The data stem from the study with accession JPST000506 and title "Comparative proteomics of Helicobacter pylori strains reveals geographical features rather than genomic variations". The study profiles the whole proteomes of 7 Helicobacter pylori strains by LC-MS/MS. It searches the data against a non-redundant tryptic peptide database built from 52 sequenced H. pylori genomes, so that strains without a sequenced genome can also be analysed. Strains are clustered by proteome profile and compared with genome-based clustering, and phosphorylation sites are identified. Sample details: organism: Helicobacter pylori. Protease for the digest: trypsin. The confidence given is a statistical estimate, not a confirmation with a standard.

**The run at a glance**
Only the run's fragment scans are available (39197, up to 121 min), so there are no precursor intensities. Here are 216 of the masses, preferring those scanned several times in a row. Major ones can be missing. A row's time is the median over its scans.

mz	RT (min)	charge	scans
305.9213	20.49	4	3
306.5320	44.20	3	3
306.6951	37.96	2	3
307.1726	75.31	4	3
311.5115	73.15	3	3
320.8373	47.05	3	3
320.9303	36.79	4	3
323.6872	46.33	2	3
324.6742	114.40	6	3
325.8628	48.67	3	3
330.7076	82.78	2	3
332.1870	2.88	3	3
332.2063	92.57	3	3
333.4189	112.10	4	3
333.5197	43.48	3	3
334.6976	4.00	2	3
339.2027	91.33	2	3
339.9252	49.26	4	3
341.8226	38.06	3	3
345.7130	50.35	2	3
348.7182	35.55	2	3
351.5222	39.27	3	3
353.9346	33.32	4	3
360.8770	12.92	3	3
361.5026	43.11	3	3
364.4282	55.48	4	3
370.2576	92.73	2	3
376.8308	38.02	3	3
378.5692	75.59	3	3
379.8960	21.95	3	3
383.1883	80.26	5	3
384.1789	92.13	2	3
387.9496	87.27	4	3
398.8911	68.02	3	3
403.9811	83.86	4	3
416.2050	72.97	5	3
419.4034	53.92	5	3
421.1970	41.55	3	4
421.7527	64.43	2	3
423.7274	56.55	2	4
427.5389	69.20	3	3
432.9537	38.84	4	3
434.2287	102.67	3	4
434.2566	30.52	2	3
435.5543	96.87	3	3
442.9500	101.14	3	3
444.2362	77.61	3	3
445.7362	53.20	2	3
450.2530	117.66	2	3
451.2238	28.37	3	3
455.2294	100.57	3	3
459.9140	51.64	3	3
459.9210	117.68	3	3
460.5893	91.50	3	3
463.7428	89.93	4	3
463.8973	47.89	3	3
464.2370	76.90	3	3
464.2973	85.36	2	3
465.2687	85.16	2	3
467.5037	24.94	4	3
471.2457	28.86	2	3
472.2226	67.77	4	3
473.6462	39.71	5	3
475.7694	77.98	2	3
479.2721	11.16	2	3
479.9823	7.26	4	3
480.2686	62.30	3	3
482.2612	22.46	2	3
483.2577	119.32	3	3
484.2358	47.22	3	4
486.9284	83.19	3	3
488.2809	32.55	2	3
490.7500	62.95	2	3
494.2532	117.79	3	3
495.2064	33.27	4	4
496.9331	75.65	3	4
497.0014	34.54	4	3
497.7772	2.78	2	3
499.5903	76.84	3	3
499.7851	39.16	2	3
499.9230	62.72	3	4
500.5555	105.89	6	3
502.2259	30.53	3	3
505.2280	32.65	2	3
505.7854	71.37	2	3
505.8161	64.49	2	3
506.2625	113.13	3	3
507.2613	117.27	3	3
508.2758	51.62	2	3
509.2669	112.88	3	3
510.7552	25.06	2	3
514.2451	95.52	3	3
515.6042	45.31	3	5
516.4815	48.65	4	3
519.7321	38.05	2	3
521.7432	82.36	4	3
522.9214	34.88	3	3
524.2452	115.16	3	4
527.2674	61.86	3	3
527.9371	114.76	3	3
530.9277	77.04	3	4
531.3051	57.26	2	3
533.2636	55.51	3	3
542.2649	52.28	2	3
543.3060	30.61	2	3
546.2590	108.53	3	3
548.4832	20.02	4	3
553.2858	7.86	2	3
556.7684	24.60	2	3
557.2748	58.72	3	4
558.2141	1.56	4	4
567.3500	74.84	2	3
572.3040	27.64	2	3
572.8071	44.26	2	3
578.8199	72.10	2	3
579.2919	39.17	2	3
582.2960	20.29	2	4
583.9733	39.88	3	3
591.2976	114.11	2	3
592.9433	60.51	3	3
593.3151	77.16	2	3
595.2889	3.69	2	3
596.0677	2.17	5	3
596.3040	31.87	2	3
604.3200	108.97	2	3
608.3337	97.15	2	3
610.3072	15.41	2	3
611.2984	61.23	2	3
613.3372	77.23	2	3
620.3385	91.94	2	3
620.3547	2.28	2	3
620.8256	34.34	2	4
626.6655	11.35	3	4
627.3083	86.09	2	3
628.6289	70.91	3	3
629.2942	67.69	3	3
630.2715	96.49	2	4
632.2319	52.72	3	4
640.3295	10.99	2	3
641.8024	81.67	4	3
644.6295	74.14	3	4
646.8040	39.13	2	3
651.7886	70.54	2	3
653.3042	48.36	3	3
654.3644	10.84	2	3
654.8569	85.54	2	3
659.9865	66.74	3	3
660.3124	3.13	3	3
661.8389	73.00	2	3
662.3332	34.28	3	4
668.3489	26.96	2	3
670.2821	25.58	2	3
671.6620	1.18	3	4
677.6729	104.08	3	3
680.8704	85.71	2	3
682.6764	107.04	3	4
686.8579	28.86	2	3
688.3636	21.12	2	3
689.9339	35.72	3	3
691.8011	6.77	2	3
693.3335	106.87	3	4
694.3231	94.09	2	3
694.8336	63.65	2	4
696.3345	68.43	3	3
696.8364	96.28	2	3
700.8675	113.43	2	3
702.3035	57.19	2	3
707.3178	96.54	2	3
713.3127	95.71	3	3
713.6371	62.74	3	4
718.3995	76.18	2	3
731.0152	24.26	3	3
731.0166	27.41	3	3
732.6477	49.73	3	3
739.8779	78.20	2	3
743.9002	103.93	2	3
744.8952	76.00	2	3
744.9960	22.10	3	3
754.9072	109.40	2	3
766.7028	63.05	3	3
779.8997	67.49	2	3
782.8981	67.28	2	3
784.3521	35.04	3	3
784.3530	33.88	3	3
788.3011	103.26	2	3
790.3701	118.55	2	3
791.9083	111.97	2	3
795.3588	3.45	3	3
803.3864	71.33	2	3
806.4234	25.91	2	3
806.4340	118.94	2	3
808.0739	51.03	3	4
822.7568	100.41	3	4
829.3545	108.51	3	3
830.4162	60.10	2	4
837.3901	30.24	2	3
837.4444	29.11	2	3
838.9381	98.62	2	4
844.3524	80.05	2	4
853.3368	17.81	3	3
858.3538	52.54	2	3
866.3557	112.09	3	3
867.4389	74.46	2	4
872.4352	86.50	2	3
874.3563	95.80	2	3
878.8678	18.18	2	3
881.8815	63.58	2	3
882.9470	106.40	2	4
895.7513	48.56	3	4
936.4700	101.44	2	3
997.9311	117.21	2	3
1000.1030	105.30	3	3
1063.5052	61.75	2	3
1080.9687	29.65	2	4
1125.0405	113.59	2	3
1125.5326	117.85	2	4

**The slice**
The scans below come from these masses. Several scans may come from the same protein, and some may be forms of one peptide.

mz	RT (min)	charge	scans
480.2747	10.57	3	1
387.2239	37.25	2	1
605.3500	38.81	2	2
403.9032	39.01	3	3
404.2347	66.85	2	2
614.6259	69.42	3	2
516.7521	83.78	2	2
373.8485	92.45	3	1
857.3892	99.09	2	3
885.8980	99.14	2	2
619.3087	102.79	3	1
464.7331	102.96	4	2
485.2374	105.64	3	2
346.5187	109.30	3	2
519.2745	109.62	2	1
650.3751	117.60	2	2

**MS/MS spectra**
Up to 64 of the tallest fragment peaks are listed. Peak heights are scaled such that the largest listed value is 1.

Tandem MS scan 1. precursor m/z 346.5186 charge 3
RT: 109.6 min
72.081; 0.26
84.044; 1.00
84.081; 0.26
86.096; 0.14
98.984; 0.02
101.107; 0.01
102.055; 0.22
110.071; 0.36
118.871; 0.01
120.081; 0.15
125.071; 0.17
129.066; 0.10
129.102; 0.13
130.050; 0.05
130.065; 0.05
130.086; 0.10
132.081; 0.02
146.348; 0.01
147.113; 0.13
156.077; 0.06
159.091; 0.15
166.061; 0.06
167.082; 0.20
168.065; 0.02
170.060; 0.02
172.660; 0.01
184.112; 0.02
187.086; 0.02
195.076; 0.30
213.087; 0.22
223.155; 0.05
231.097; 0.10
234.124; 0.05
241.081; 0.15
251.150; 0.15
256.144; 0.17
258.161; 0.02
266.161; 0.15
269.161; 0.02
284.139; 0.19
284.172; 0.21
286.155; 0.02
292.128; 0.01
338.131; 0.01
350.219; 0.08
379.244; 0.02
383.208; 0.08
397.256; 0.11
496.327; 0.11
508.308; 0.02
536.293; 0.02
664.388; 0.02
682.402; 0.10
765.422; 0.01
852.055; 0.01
Peak annotations: 72.081 -> imm. V, 84.044 -> imm. E-H2O, 84.081 -> imm. K-NH3, 86.096 -> imm. L/I, 101.107 -> imm. K, 102.055 -> a1, 110.071 -> imm. H, 129.102 -> y1-H2O, 130.086 -> y1-NH3, 147.113 -> y1, 159.091 -> imm. W, 231.097 -> a2, 241.081 -> b2-H2O, 266.161 -> y2-H2O, 284.172 -> y2, 338.131 -> b3-H2O, 350.219 -> internal VLH, 379.244 -> y3-H2O, 383.208 -> internal PWV, 397.256 -> y3, 496.327 -> y4, 682.402 -> y5
ID: EEPWVLHK
Estimated confidence: high
Close rivals: none
From: Methionine--tRNA ligase (metG, P56127)

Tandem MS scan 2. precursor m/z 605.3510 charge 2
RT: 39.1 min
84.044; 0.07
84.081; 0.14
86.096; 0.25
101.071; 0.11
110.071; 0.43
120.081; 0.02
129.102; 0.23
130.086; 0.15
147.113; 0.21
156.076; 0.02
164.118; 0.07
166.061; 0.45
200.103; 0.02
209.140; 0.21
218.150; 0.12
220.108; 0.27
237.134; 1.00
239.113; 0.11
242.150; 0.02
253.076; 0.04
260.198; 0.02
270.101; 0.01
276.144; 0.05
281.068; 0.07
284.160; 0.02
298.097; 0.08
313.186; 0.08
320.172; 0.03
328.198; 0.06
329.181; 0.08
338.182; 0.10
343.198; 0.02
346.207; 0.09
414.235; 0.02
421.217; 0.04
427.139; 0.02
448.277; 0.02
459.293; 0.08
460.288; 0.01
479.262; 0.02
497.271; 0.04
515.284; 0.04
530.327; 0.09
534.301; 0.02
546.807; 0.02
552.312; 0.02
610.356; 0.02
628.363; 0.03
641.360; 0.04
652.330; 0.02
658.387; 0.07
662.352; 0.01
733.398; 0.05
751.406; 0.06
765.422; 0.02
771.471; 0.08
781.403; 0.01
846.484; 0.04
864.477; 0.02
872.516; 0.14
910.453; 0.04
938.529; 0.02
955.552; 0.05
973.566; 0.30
Peak annotations: 84.044 -> imm. Q-NH3, 84.081 -> imm. K-NH3, 86.096 -> imm. L/I, 101.071 -> imm. Q, 110.071 -> imm. H, 129.102 -> y1-H2O, 130.086 -> y1-NH3, 147.113 -> y1, 200.103 -> internal QA, 209.140 -> a2, 218.150 -> y2, 237.134 -> b2, 239.113 -> internal HT, 242.150 -> internal IQ, 313.186 -> internal IQA, 320.172 -> b3-H2O, 328.198 -> y3-H2O, 329.181 -> y3-NH3, 338.182 -> b3, 343.198 -> internal TIQ, 346.207 -> y3, 414.235 -> internal TIQA, 421.217 -> b4-H2O, 459.293 -> y4, 530.327 -> y5, 534.301 -> b5-H2O, 546.807 -> y10-H2O++, 552.312 -> b5, 641.360 -> y6-NH3, 658.387 -> y6, 733.398 -> b7-H2O, 751.406 -> b7, 771.471 -> y7, 846.484 -> b8-H2O, 872.516 -> y8, 955.552 -> y9-H2O, 973.566 -> y9
ID: VHTTIQALQAK
Estimated confidence: high
Close rivals: none
From: Ribbon-helix-helix protein, CopG family (C2842_03190, A0A1V3A560)

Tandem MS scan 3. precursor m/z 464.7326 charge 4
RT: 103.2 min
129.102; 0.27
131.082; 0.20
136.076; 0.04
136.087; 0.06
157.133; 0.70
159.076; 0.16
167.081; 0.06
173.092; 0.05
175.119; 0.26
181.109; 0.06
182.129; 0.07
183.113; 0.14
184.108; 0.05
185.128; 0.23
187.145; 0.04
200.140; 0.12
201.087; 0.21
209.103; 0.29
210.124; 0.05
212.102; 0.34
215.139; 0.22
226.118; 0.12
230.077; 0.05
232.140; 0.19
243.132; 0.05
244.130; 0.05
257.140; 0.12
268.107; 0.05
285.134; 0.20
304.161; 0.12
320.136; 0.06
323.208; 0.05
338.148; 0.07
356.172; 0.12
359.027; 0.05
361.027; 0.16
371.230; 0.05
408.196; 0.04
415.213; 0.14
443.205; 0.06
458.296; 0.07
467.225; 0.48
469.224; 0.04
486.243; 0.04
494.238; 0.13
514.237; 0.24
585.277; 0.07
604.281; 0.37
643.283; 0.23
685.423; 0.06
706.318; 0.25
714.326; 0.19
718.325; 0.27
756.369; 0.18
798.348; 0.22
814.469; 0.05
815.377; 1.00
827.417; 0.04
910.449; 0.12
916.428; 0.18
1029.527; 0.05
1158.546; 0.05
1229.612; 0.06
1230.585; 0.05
Peak annotations: 136.076 -> imm. Y, 157.133 -> a2, 175.119 -> y1, 185.128 -> b2, 304.161 -> y2, 320.136 -> internal HAE-H2O, 338.148 -> internal HAE, 356.172 -> internal AFH, 408.196 -> y6++, 443.205 -> internal SAFH, 467.225 -> y3, 718.325 -> y5, 798.348 -> y6-NH3, 815.377 -> y6, 827.417 -> b8, 916.428 -> y7, 1029.527 -> y8, 1158.546 -> y9, 1229.612 -> y10
ID: LASAFHAEITPHNYER
Estimated confidence: fairly high
Close rivals: none
From: a variant or close relative of Methionine--tRNA ligase (metG, P56127)

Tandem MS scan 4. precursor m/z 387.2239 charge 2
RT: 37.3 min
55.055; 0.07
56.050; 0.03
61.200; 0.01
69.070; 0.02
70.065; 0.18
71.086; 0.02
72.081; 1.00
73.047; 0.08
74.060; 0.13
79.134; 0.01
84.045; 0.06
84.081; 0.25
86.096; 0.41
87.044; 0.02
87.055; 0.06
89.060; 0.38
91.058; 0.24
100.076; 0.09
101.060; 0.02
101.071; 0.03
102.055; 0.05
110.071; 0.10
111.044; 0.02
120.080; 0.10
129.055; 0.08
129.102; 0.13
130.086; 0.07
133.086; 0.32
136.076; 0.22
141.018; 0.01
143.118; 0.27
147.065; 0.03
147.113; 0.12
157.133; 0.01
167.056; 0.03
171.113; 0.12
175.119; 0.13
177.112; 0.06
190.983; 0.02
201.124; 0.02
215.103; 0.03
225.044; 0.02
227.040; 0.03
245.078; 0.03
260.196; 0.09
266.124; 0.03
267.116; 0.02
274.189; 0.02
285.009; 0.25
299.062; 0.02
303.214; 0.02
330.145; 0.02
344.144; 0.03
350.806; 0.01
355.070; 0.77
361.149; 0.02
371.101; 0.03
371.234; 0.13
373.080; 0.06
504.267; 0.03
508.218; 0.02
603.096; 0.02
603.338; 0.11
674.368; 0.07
Peak annotations: 72.081 -> imm. V, 84.045 -> imm. E-H2O, 84.081 -> imm. K-NH3, 86.096 -> imm. L/I, 102.055 -> imm. E, 129.102 -> y1-H2O, 130.086 -> y1-NH3, 143.118 -> a2, 147.113 -> y1, 171.113 -> b2, 260.196 -> y2, 344.144 -> internal VDE, 504.267 -> y4, 603.338 -> y5, 674.368 -> y6
ID: VAVDELK
Estimated confidence: fairly high
Close rivals: none
From: CopG family transcriptional regulator (EC547_02820, A0AB37V0A3)

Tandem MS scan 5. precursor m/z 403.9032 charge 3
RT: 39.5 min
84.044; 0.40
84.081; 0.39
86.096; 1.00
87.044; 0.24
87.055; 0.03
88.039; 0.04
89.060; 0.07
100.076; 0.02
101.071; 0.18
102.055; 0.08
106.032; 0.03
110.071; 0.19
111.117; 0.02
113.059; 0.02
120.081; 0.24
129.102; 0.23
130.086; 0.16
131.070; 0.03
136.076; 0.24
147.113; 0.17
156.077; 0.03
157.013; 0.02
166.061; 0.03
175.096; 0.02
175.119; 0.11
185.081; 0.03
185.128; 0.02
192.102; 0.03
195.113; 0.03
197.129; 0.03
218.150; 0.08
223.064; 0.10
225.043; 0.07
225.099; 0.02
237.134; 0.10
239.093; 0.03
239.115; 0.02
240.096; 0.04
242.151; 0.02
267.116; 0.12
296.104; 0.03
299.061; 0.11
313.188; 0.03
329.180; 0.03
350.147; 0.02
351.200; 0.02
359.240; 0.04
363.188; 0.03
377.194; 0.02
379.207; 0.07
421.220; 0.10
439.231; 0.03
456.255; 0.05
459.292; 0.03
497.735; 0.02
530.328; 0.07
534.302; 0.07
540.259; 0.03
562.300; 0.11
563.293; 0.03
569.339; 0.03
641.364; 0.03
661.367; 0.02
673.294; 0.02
Same neutral mass as scan 2, at another charge and at about the same time. Recurring here: scan 2's b2, y1, y2, y4 and y5.
Peak annotations: 84.044 -> imm. Q-NH3, 84.081 -> imm. K-NH3, 86.096 -> imm. L/I, 101.071 -> imm. Q, 110.071 -> imm. H, 129.102 -> y1-H2O, 130.086 -> y1-NH3, 147.113 -> y1, 218.150 -> y2, 237.134 -> b2, 313.188 -> internal IQA, 329.180 -> y3-NH3, 421.220 -> b4-H2O, 439.231 -> b4, 459.292 -> y4, 530.328 -> y5, 534.302 -> b5-H2O, 641.364 -> y6-NH3
ID: VHTTIQALQAK
Estimated confidence: high
Close rivals: none
From: Ribbon-helix-helix protein, CopG family (C2842_03190, A0A1V3A560)

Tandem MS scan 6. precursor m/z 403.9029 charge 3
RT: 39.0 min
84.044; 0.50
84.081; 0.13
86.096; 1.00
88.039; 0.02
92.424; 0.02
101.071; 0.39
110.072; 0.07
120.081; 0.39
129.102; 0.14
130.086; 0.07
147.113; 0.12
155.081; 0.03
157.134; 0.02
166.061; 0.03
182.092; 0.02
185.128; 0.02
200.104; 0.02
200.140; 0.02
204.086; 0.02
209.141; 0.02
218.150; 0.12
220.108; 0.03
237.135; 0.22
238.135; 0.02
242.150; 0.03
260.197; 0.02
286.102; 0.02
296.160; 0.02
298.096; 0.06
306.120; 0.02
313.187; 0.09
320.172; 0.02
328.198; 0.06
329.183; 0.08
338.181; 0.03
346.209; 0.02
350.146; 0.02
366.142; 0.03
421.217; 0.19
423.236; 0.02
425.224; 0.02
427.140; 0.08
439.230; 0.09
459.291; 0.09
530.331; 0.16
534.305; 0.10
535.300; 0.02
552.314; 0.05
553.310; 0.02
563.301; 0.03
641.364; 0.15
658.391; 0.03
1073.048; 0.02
The same neutral mass as scan 2, at another charge and at about the same time. Recurring here: scan 2's b3, b5, y1, y2, y3, y4, y5 and y6.
Peak annotations: 84.044 -> imm. Q-NH3, 84.081 -> imm. K-NH3, 86.096 -> imm. L/I, 101.071 -> imm. Q, 110.072 -> imm. H, 129.102 -> y1-H2O, 130.086 -> y1-NH3, 147.113 -> y1, 157.134 -> internal AL-CO, 185.128 -> internal AL, 200.104 -> internal QA, 200.140 -> y2-H2O, 209.141 -> a2, 218.150 -> y2, 237.135 -> b2, 242.150 -> internal IQ, 313.187 -> internal IQA, 320.172 -> b3-H2O, 328.198 -> y3-H2O, 329.183 -> y3-NH3, 338.181 -> b3, 346.209 -> y3, 421.217 -> b4-H2O, 439.230 -> b4, 459.291 -> y4, 530.331 -> y5, 534.305 -> b5-H2O, 552.314 -> b5, 641.364 -> y6-NH3, 658.391 -> y6
ID: VHTTIQALQAK
Estimated confidence: high
Close rivals: none
From: Ribbon-helix-helix protein, CopG family (C2842_03190, A0A1V3A560)

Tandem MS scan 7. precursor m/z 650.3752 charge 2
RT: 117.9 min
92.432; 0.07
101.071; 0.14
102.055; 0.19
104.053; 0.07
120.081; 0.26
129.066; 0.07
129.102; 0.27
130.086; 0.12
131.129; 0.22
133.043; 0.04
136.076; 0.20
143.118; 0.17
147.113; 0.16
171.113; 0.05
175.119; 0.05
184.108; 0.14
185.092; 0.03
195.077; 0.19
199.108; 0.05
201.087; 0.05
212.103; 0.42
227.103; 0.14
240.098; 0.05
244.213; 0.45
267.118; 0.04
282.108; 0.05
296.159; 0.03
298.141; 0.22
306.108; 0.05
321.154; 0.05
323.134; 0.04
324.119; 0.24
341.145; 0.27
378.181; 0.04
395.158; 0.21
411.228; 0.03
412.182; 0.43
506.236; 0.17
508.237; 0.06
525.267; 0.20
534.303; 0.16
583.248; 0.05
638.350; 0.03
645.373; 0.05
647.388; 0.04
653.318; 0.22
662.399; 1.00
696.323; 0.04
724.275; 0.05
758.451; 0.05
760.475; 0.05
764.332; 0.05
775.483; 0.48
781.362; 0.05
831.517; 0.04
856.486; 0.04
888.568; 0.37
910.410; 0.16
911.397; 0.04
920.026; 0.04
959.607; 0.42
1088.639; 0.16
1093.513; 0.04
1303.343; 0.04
Peak annotations: 102.055 -> imm. E, 129.102 -> y1-H2O, 130.086 -> y1-NH3, 136.076 -> imm. Y, 147.113 -> y1, 184.108 -> a2, 195.077 -> b2-NH3, 199.108 -> internal PE-CO, 201.087 -> internal EA, 212.103 -> b2, 227.103 -> internal PE, 298.141 -> internal PEA, 323.134 -> b3-H2O, 324.119 -> b3-NH3, 341.145 -> b3, 395.158 -> b4-NH3, 412.182 -> b4, 508.237 -> b5-NH3, 525.267 -> b5, 638.350 -> b6, 645.373 -> y5-NH3, 662.399 -> y5, 758.451 -> y6-NH3, 775.483 -> y6, 888.568 -> y7, 959.607 -> y8, 1088.639 -> y9
ID: NPEAILPVYRK
Estimated confidence: high
Close rivals: none
From: Methionine--tRNA ligase (metG, P56127)

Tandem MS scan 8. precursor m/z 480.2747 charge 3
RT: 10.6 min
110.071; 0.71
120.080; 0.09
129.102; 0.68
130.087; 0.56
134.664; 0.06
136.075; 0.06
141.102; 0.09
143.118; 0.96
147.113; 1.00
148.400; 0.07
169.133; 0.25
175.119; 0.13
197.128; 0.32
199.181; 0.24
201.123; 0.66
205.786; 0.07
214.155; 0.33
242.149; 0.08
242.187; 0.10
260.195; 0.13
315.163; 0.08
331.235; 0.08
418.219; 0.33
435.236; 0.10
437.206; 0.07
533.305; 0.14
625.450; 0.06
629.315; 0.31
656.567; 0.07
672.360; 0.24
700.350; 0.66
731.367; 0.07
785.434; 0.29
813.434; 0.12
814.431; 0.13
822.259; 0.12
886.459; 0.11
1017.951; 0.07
Peak annotations: no ion series assigned
ID: unidentified

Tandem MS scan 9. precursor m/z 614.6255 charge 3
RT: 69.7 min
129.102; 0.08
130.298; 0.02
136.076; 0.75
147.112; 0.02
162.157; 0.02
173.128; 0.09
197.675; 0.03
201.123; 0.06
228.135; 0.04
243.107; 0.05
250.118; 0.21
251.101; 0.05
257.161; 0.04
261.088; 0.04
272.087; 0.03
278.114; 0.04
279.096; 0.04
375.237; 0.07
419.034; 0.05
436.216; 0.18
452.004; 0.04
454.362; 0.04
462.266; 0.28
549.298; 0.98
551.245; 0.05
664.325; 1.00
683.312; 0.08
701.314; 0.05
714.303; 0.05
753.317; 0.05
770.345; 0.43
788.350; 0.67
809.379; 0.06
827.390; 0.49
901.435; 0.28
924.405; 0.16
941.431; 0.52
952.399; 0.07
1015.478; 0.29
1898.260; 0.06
Peak annotations: 136.076 -> imm. Y, 173.128 -> internal SI-CO, 201.123 -> internal SI, 228.135 -> internal IN, 243.107 -> internal NQ, 250.118 -> internal NY-CO, 251.101 -> internal YD-CO, 257.161 -> b3, 278.114 -> internal NY, 279.096 -> internal YD, 375.237 -> y3, 462.266 -> y4, 549.298 -> y5, 664.325 -> y6, 683.312 -> b7-H2O, 701.314 -> b7, 770.345 -> b8-H2O, 788.350 -> b8, 809.379 -> y7-H2O, 827.390 -> y7, 901.435 -> b9, 924.405 -> y8-NH3, 941.431 -> y8, 1015.478 -> b10
ID: KGANQDSSINYDSSSRL
Estimated confidence: high
Close rivals: none
From: CopG family transcriptional regulator (EC547_02820, A0AB37V0A3)

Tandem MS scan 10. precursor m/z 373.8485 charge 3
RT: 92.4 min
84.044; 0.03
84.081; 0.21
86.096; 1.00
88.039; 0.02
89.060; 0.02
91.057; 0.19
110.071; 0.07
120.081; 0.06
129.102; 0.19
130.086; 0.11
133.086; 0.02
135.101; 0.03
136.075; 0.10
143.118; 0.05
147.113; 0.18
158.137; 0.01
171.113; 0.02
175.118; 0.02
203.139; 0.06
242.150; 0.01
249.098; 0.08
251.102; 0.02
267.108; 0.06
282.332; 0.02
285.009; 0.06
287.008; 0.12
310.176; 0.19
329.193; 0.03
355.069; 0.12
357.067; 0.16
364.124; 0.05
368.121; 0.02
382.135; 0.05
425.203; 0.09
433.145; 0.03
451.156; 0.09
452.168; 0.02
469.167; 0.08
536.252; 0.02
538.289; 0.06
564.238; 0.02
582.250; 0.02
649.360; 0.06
Peak annotations: 84.044 -> imm. E-H2O, 84.081 -> imm. K-NH3, 86.096 -> imm. L/I, 88.039 -> imm. D, 110.071 -> imm. H, 129.102 -> y1-H2O, 130.086 -> y1-NH3, 136.075 -> imm. Y, 147.113 -> y1, 249.098 -> b2-H2O, 267.108 -> b2, 310.176 -> y2, 364.124 -> b3-H2O, 382.135 -> b3, 425.203 -> y3, 451.156 -> b4-H2O, 469.167 -> b4, 538.289 -> y4, 564.238 -> b5-H2O, 582.250 -> b5
ID: EHDSLLDYK
Estimated confidence: high
Close rivals: none
From: DNA replication regulator protein HobA (hobA, O25828)

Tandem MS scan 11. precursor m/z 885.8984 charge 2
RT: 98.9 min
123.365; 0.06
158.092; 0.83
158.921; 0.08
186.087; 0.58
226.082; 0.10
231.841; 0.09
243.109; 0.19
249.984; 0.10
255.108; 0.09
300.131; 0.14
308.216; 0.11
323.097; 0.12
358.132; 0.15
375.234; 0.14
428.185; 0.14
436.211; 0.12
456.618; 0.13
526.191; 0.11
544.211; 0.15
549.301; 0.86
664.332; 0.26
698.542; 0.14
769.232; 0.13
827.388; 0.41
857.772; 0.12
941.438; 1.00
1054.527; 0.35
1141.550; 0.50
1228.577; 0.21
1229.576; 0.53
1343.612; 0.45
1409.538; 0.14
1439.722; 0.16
Against scan 9, this peptide measures about 71.07 Da lighter. Shared peaks include that scan's y3, y5, y6, y7 and y8. Moved by the same mass: scan 9's b3 to 186.087 (b2 here).
Peak annotations: 158.092 -> a2, 186.087 -> b2, 243.109 -> internal NQ, 300.131 -> b3, 375.234 -> y3, 428.185 -> b4, 526.191 -> b5-NH3, 549.301 -> y5, 664.332 -> y6, 827.388 -> y7, 941.438 -> y8, 1054.527 -> y9, 1141.550 -> y10, 1228.577 -> y11, 1343.612 -> y12
ID: (cam)-GANQDSSINYDSSSRL
Estimated confidence: medium
Close rivals: none
From: CopG family transcriptional regulator (EC547_02820, A0AB37V0A3), if the peptide is right

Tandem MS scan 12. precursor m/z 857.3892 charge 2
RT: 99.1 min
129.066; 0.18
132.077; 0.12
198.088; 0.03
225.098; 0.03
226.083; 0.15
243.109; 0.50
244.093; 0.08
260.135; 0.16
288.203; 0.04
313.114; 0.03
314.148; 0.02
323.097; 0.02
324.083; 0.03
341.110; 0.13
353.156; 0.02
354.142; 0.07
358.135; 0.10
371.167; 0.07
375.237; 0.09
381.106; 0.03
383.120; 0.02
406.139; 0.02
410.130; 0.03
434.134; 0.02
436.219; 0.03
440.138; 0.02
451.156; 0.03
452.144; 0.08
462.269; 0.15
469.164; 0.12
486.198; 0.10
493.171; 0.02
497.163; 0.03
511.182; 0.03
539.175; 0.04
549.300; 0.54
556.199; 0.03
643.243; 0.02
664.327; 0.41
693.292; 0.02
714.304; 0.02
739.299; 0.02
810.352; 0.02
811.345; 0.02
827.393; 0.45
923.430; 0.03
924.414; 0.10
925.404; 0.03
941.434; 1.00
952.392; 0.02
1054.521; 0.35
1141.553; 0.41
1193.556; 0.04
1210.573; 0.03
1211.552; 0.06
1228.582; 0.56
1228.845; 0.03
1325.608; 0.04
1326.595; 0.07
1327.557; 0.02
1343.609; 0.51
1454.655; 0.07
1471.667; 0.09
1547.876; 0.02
Compared with scan 9, this peptide measures about 128.09 Da lighter. The peaks in common include scan 9's y3, y4, y5, y6, y7 and y8. Shifted by that mass: that scan's b3 to 129.066 (b2 here).
Peak annotations: 129.066 -> b2, 225.098 -> b3-H2O, 226.083 -> b3-NH3, 243.109 -> b3, 244.093 -> internal QD, 288.203 -> y2, 314.148 -> internal ANQ, 353.156 -> b4-H2O, 354.142 -> b4-NH3, 358.135 -> internal NQD, 371.167 -> b4, 375.237 -> y3, 462.269 -> y4, 469.164 -> b5-NH3, 486.198 -> b5, 549.300 -> y5, 556.199 -> b6-NH3, 664.327 -> y6, 827.393 -> y7, 923.430 -> y8-H2O, 924.414 -> y8-NH3, 941.434 -> y8, 1054.521 -> y9, 1141.553 -> y10, 1210.573 -> y11-H2O, 1211.552 -> y11-NH3, 1228.582 -> y11, 1325.608 -> y12-H2O, 1343.609 -> y12, 1471.667 -> y13
ID: GANQDSSINYDSSSRL
Estimated confidence: high
Close rivals: none
From: CopG family transcriptional regulator (EC547_02820, A0AB37V0A3)

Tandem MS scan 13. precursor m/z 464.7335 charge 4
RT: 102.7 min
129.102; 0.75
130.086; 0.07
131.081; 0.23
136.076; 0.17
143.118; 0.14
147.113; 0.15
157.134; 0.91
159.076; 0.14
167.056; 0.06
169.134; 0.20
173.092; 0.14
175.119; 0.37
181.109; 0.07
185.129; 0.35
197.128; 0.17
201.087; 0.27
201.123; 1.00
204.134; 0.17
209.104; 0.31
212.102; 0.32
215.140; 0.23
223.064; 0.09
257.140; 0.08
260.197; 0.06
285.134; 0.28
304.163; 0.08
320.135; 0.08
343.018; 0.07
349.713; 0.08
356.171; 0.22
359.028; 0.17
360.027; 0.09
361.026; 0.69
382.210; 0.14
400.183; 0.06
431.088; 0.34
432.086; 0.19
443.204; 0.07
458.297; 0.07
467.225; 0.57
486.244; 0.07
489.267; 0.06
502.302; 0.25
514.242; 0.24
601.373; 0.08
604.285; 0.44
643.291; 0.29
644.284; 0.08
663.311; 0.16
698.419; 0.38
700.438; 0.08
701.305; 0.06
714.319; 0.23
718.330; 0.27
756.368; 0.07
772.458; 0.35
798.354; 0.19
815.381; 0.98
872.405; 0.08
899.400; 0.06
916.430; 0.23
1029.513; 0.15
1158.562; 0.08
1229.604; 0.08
Same precursor as scan 3. Recurring here: scan 3's y2, y3, y5, y6, y7, y8, y9 and y10.
Peak annotations: 136.076 -> imm. Y, 157.134 -> a2, 175.119 -> y1, 185.129 -> b2, 304.163 -> y2, 356.171 -> internal AFH, 443.204 -> internal SAFH, 467.225 -> y3, 701.305 -> y5-NH3, 718.330 -> y5, 798.354 -> y6-NH3, 815.381 -> y6, 899.400 -> y7-NH3, 916.430 -> y7, 1029.513 -> y8, 1158.562 -> y9, 1229.604 -> y10
ID: LASAFHAEITPHNYER
Estimated confidence: fairly high
Close rivals: LASAFHAEITPNHYER [very low]
Two adjacent residues could be the other way round.
From: a variant or close relative of Methionine--tRNA ligase (metG, P56127)

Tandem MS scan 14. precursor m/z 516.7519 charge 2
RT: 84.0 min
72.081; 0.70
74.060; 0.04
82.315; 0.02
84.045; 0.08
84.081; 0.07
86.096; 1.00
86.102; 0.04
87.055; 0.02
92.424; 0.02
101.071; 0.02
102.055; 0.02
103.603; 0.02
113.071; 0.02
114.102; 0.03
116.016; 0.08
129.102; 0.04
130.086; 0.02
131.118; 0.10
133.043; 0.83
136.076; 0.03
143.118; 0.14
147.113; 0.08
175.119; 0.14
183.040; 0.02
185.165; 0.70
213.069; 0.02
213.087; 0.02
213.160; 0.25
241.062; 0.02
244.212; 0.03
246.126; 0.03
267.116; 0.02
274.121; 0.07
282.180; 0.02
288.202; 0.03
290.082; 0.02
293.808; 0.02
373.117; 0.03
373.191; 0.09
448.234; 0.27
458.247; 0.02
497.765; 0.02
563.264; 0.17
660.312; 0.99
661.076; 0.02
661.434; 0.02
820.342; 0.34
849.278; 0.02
Peak annotations: 72.081 -> imm. V, 86.096 -> imm. L/I, 133.043 -> imm. C(cam), 175.119 -> y1, 185.165 -> a2, 213.087 -> internal PD, 213.160 -> b2, 246.126 -> internal LC(cam)-CO, 274.121 -> internal LC(cam), 288.202 -> y2, 373.117 -> internal C(cam)PD, 373.191 -> b3, 448.234 -> y3, 563.264 -> y4, 660.312 -> y5, 820.342 -> y6
ID: VLC(cam)PDC(cam)LR
Estimated confidence: high
Close rivals: none
From: Methionine--tRNA ligase (metG, P56127)

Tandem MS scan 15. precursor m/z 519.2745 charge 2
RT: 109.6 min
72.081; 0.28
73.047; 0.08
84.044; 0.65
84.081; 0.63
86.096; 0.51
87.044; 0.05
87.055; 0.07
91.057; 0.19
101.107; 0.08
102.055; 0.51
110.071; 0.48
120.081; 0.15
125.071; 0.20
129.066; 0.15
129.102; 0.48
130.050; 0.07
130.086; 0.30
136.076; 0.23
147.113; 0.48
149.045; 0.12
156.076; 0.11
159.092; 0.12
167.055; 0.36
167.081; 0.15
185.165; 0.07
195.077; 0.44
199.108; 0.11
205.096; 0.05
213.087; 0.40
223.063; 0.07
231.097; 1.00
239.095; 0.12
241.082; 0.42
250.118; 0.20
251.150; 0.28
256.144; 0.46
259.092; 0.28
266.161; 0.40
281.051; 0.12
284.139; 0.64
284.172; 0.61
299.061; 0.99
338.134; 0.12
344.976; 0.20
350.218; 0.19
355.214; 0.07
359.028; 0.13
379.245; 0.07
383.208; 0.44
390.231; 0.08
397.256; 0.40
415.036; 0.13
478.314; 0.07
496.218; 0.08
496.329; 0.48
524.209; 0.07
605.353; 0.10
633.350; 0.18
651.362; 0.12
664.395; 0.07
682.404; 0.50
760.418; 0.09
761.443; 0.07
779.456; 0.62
Same neutral mass as scan 1, at another charge and at about the same time. Shared peaks include that scan's y1, y2, y3, y4 and y5.
Peak annotations: 72.081 -> imm. V, 84.044 -> imm. E-H2O, 84.081 -> imm. K-NH3, 86.096 -> imm. L/I, 101.107 -> imm. K, 102.055 -> a1, 110.071 -> imm. H, 129.102 -> y1-H2O, 130.086 -> y1-NH3, 147.113 -> y1, 159.092 -> imm. W, 231.097 -> a2, 241.082 -> b2-H2O, 251.150 -> internal LH, 256.144 -> internal PW-CO, 259.092 -> b2, 266.161 -> y2-H2O, 284.139 -> internal PW, 284.172 -> y2, 338.134 -> b3-H2O, 350.218 -> internal VLH, 379.245 -> y3-H2O, 383.208 -> internal PWV, 390.231 -> y6++, 397.256 -> y3, 478.314 -> y4-H2O, 496.329 -> y4, 524.209 -> b4-H2O, 633.350 -> internal PWVLH, 682.404 -> y5, 779.456 -> y6
ID: EEPWVLHK
Estimated confidence: high
Close rivals: none
From: Methionine--tRNA ligase (metG, P56127)

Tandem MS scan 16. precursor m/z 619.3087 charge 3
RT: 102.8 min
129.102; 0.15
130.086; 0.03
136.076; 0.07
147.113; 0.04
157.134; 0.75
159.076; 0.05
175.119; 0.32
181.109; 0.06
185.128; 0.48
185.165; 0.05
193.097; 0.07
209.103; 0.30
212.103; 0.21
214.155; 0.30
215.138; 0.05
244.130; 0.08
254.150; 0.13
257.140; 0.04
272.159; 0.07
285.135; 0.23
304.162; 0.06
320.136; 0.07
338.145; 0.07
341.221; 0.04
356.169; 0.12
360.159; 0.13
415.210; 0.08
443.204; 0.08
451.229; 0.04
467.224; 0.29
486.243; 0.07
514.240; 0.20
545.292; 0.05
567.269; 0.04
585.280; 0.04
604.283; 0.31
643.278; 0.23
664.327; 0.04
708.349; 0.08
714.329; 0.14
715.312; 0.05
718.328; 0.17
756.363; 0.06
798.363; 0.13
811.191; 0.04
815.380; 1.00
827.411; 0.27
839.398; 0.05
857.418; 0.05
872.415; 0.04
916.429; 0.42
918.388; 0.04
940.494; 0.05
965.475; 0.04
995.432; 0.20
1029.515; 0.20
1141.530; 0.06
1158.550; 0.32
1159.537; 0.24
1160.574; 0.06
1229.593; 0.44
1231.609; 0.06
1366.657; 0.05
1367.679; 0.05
Same neutral mass as scan 13, at another charge and at about the same time. Recurring here: that scan's y2, y3, y5, y6, y7, y8, y9 and y10.
Peak annotations: 136.076 -> imm. Y, 157.134 -> a2, 159.076 -> internal AS, 175.119 -> y1, 181.109 -> internal HA-CO, 185.128 -> b2, 209.103 -> internal HA, 215.138 -> internal IT, 254.150 -> b3-H2O, 257.140 -> internal FH-CO, 272.159 -> b3, 285.135 -> internal FH, 304.162 -> y2, 320.136 -> internal HAE-H2O, 338.145 -> internal HAE, 356.169 -> internal AFH, 443.204 -> internal SAFH, 451.229 -> internal HAEI, 467.224 -> y3, 718.328 -> y5, 798.363 -> y6-NH3, 815.380 -> y6, 827.411 -> b8, 916.429 -> y7, 940.494 -> b9, 1029.515 -> y8, 1141.530 -> y9-NH3, 1158.550 -> y9, 1229.593 -> y10, 1366.657 -> y11
ID: LASAFHAEITPHNYER
Estimated confidence: high
Close rivals: none
From: a variant or close relative of Methionine--tRNA ligase (metG, P56127)

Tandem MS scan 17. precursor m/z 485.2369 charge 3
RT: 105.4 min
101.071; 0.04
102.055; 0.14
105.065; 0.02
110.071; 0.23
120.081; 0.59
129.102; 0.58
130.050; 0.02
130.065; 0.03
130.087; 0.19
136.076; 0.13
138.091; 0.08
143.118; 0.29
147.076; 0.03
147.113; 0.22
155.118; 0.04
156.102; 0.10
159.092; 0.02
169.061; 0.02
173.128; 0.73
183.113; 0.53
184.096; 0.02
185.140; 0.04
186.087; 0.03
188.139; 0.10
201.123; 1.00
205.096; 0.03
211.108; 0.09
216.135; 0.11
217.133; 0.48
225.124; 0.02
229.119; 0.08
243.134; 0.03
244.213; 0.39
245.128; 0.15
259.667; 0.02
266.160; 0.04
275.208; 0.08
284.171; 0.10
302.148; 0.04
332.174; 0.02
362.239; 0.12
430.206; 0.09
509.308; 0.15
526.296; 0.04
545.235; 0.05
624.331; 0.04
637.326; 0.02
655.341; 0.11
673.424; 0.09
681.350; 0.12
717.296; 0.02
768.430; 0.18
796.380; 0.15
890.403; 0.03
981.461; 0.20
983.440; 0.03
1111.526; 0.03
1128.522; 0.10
Peak annotations: 101.071 -> imm. Q, 102.055 -> a1, 120.081 -> imm. F, 129.102 -> y1-H2O, 130.087 -> y1-NH3, 147.113 -> y1, 201.123 -> a2, 211.108 -> b2-H2O, 229.119 -> b2, 275.208 -> y2, 302.148 -> internal PFG, 332.174 -> y6-H2O++, 362.239 -> y3, 430.206 -> internal PFGQ, 509.308 -> y4, 545.235 -> internal PFGQD, 624.331 -> y5, 681.350 -> y6, 796.380 -> y7, 981.461 -> y9, 1128.522 -> y10
ID: EVPFGQDGDFSKK
Estimated confidence: high
Close rivals: none
From: Methionine--tRNA ligase (metG, P56127)

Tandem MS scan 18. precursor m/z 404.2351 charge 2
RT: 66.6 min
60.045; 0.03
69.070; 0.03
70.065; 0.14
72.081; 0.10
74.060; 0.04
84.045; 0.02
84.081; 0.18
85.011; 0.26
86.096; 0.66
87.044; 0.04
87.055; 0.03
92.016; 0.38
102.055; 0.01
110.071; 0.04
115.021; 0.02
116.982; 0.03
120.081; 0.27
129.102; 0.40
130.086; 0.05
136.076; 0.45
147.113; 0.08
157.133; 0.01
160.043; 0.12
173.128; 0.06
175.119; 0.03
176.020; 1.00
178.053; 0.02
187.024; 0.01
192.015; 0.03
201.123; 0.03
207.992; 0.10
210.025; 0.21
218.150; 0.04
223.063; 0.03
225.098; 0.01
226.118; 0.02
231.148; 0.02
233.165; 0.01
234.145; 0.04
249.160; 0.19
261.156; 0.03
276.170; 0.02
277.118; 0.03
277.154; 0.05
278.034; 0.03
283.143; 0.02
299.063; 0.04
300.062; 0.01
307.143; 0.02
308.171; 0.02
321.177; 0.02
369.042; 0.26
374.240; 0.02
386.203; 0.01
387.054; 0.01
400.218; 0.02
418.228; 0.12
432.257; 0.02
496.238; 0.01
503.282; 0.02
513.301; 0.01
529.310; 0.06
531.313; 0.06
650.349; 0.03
Peak annotations: 84.045 -> imm. E-H2O, 84.081 -> imm. K-NH3, 86.096 -> imm. L/I, 102.055 -> imm. E, 129.102 -> y1-H2O, 130.086 -> y1-NH3, 136.076 -> imm. Y, 147.113 -> y1, 201.123 -> y2-NH3, 218.150 -> y2, 249.160 -> a2, 277.154 -> b2, 400.218 -> y4-H2O, 418.228 -> y4, 513.301 -> y5-H2O, 531.313 -> y5
ID: LYLEAAK
Estimated confidence: medium
Close rivals: none
From: Transposase (EGM89_03055, A0AB74KMJ7), if the peptide is right

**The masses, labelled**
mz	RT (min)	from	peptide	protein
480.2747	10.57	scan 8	not assigned	-
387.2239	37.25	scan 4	VAVDELK	CopG family transcriptional regulator (A0AB37V0A3)
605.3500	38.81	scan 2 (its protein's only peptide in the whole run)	VHTTIQALQAK	Ribbon-helix-helix protein, CopG family (A0A1V3A560) (rests on one peptide)
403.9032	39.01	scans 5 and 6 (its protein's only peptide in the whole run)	VHTTIQALQAK	Ribbon-helix-helix protein, CopG family (A0A1V3A560) (rests on one peptide)
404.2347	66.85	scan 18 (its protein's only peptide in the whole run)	LYLEAAK (uncertain)	Transposase (A0AB74KMJ7), if the peptide is right (rests on one peptide)
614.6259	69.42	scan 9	KGANQDSSINYDSSSRL	CopG family transcriptional regulator (A0AB37V0A3)
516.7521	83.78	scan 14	VLC(cam)PDC(cam)LR	metG
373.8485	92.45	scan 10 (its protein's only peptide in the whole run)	EHDSLLDYK	hobA (rests on one peptide)
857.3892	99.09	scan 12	GANQDSSINYDSSSRL	CopG family transcriptional regulator (A0AB37V0A3)
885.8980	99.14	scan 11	(cam)-GANQDSSINYDSSSRL (uncertain)	CopG family transcriptional regulator (A0AB37V0A3), if the peptide is right
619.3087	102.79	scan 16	LASAFHAEITPHNYER	a variant or close relative of metG
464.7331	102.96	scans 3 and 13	LASAFHAEITPHNYER	a variant or close relative of metG
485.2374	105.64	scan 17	EVPFGQDGDFSKK	metG
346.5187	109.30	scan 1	EEPWVLHK	metG
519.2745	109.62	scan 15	EEPWVLHK	metG
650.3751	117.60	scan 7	NPEAILPVYRK	metG

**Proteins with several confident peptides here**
- Scans 1, 3, 7, 13, 14, 15, 16 and 17: 5 peptides of Methionine--tRNA ligase (metG, P56127) or of its close relatives.
- Scans 4, 9 and 12: 3 peptides of CopG family transcriptional regulator (EC547_02820, A0AB37V0A3). These scans cover residues 15-21 and 65-81 of its 81 residues. Scan 11 may belong here too.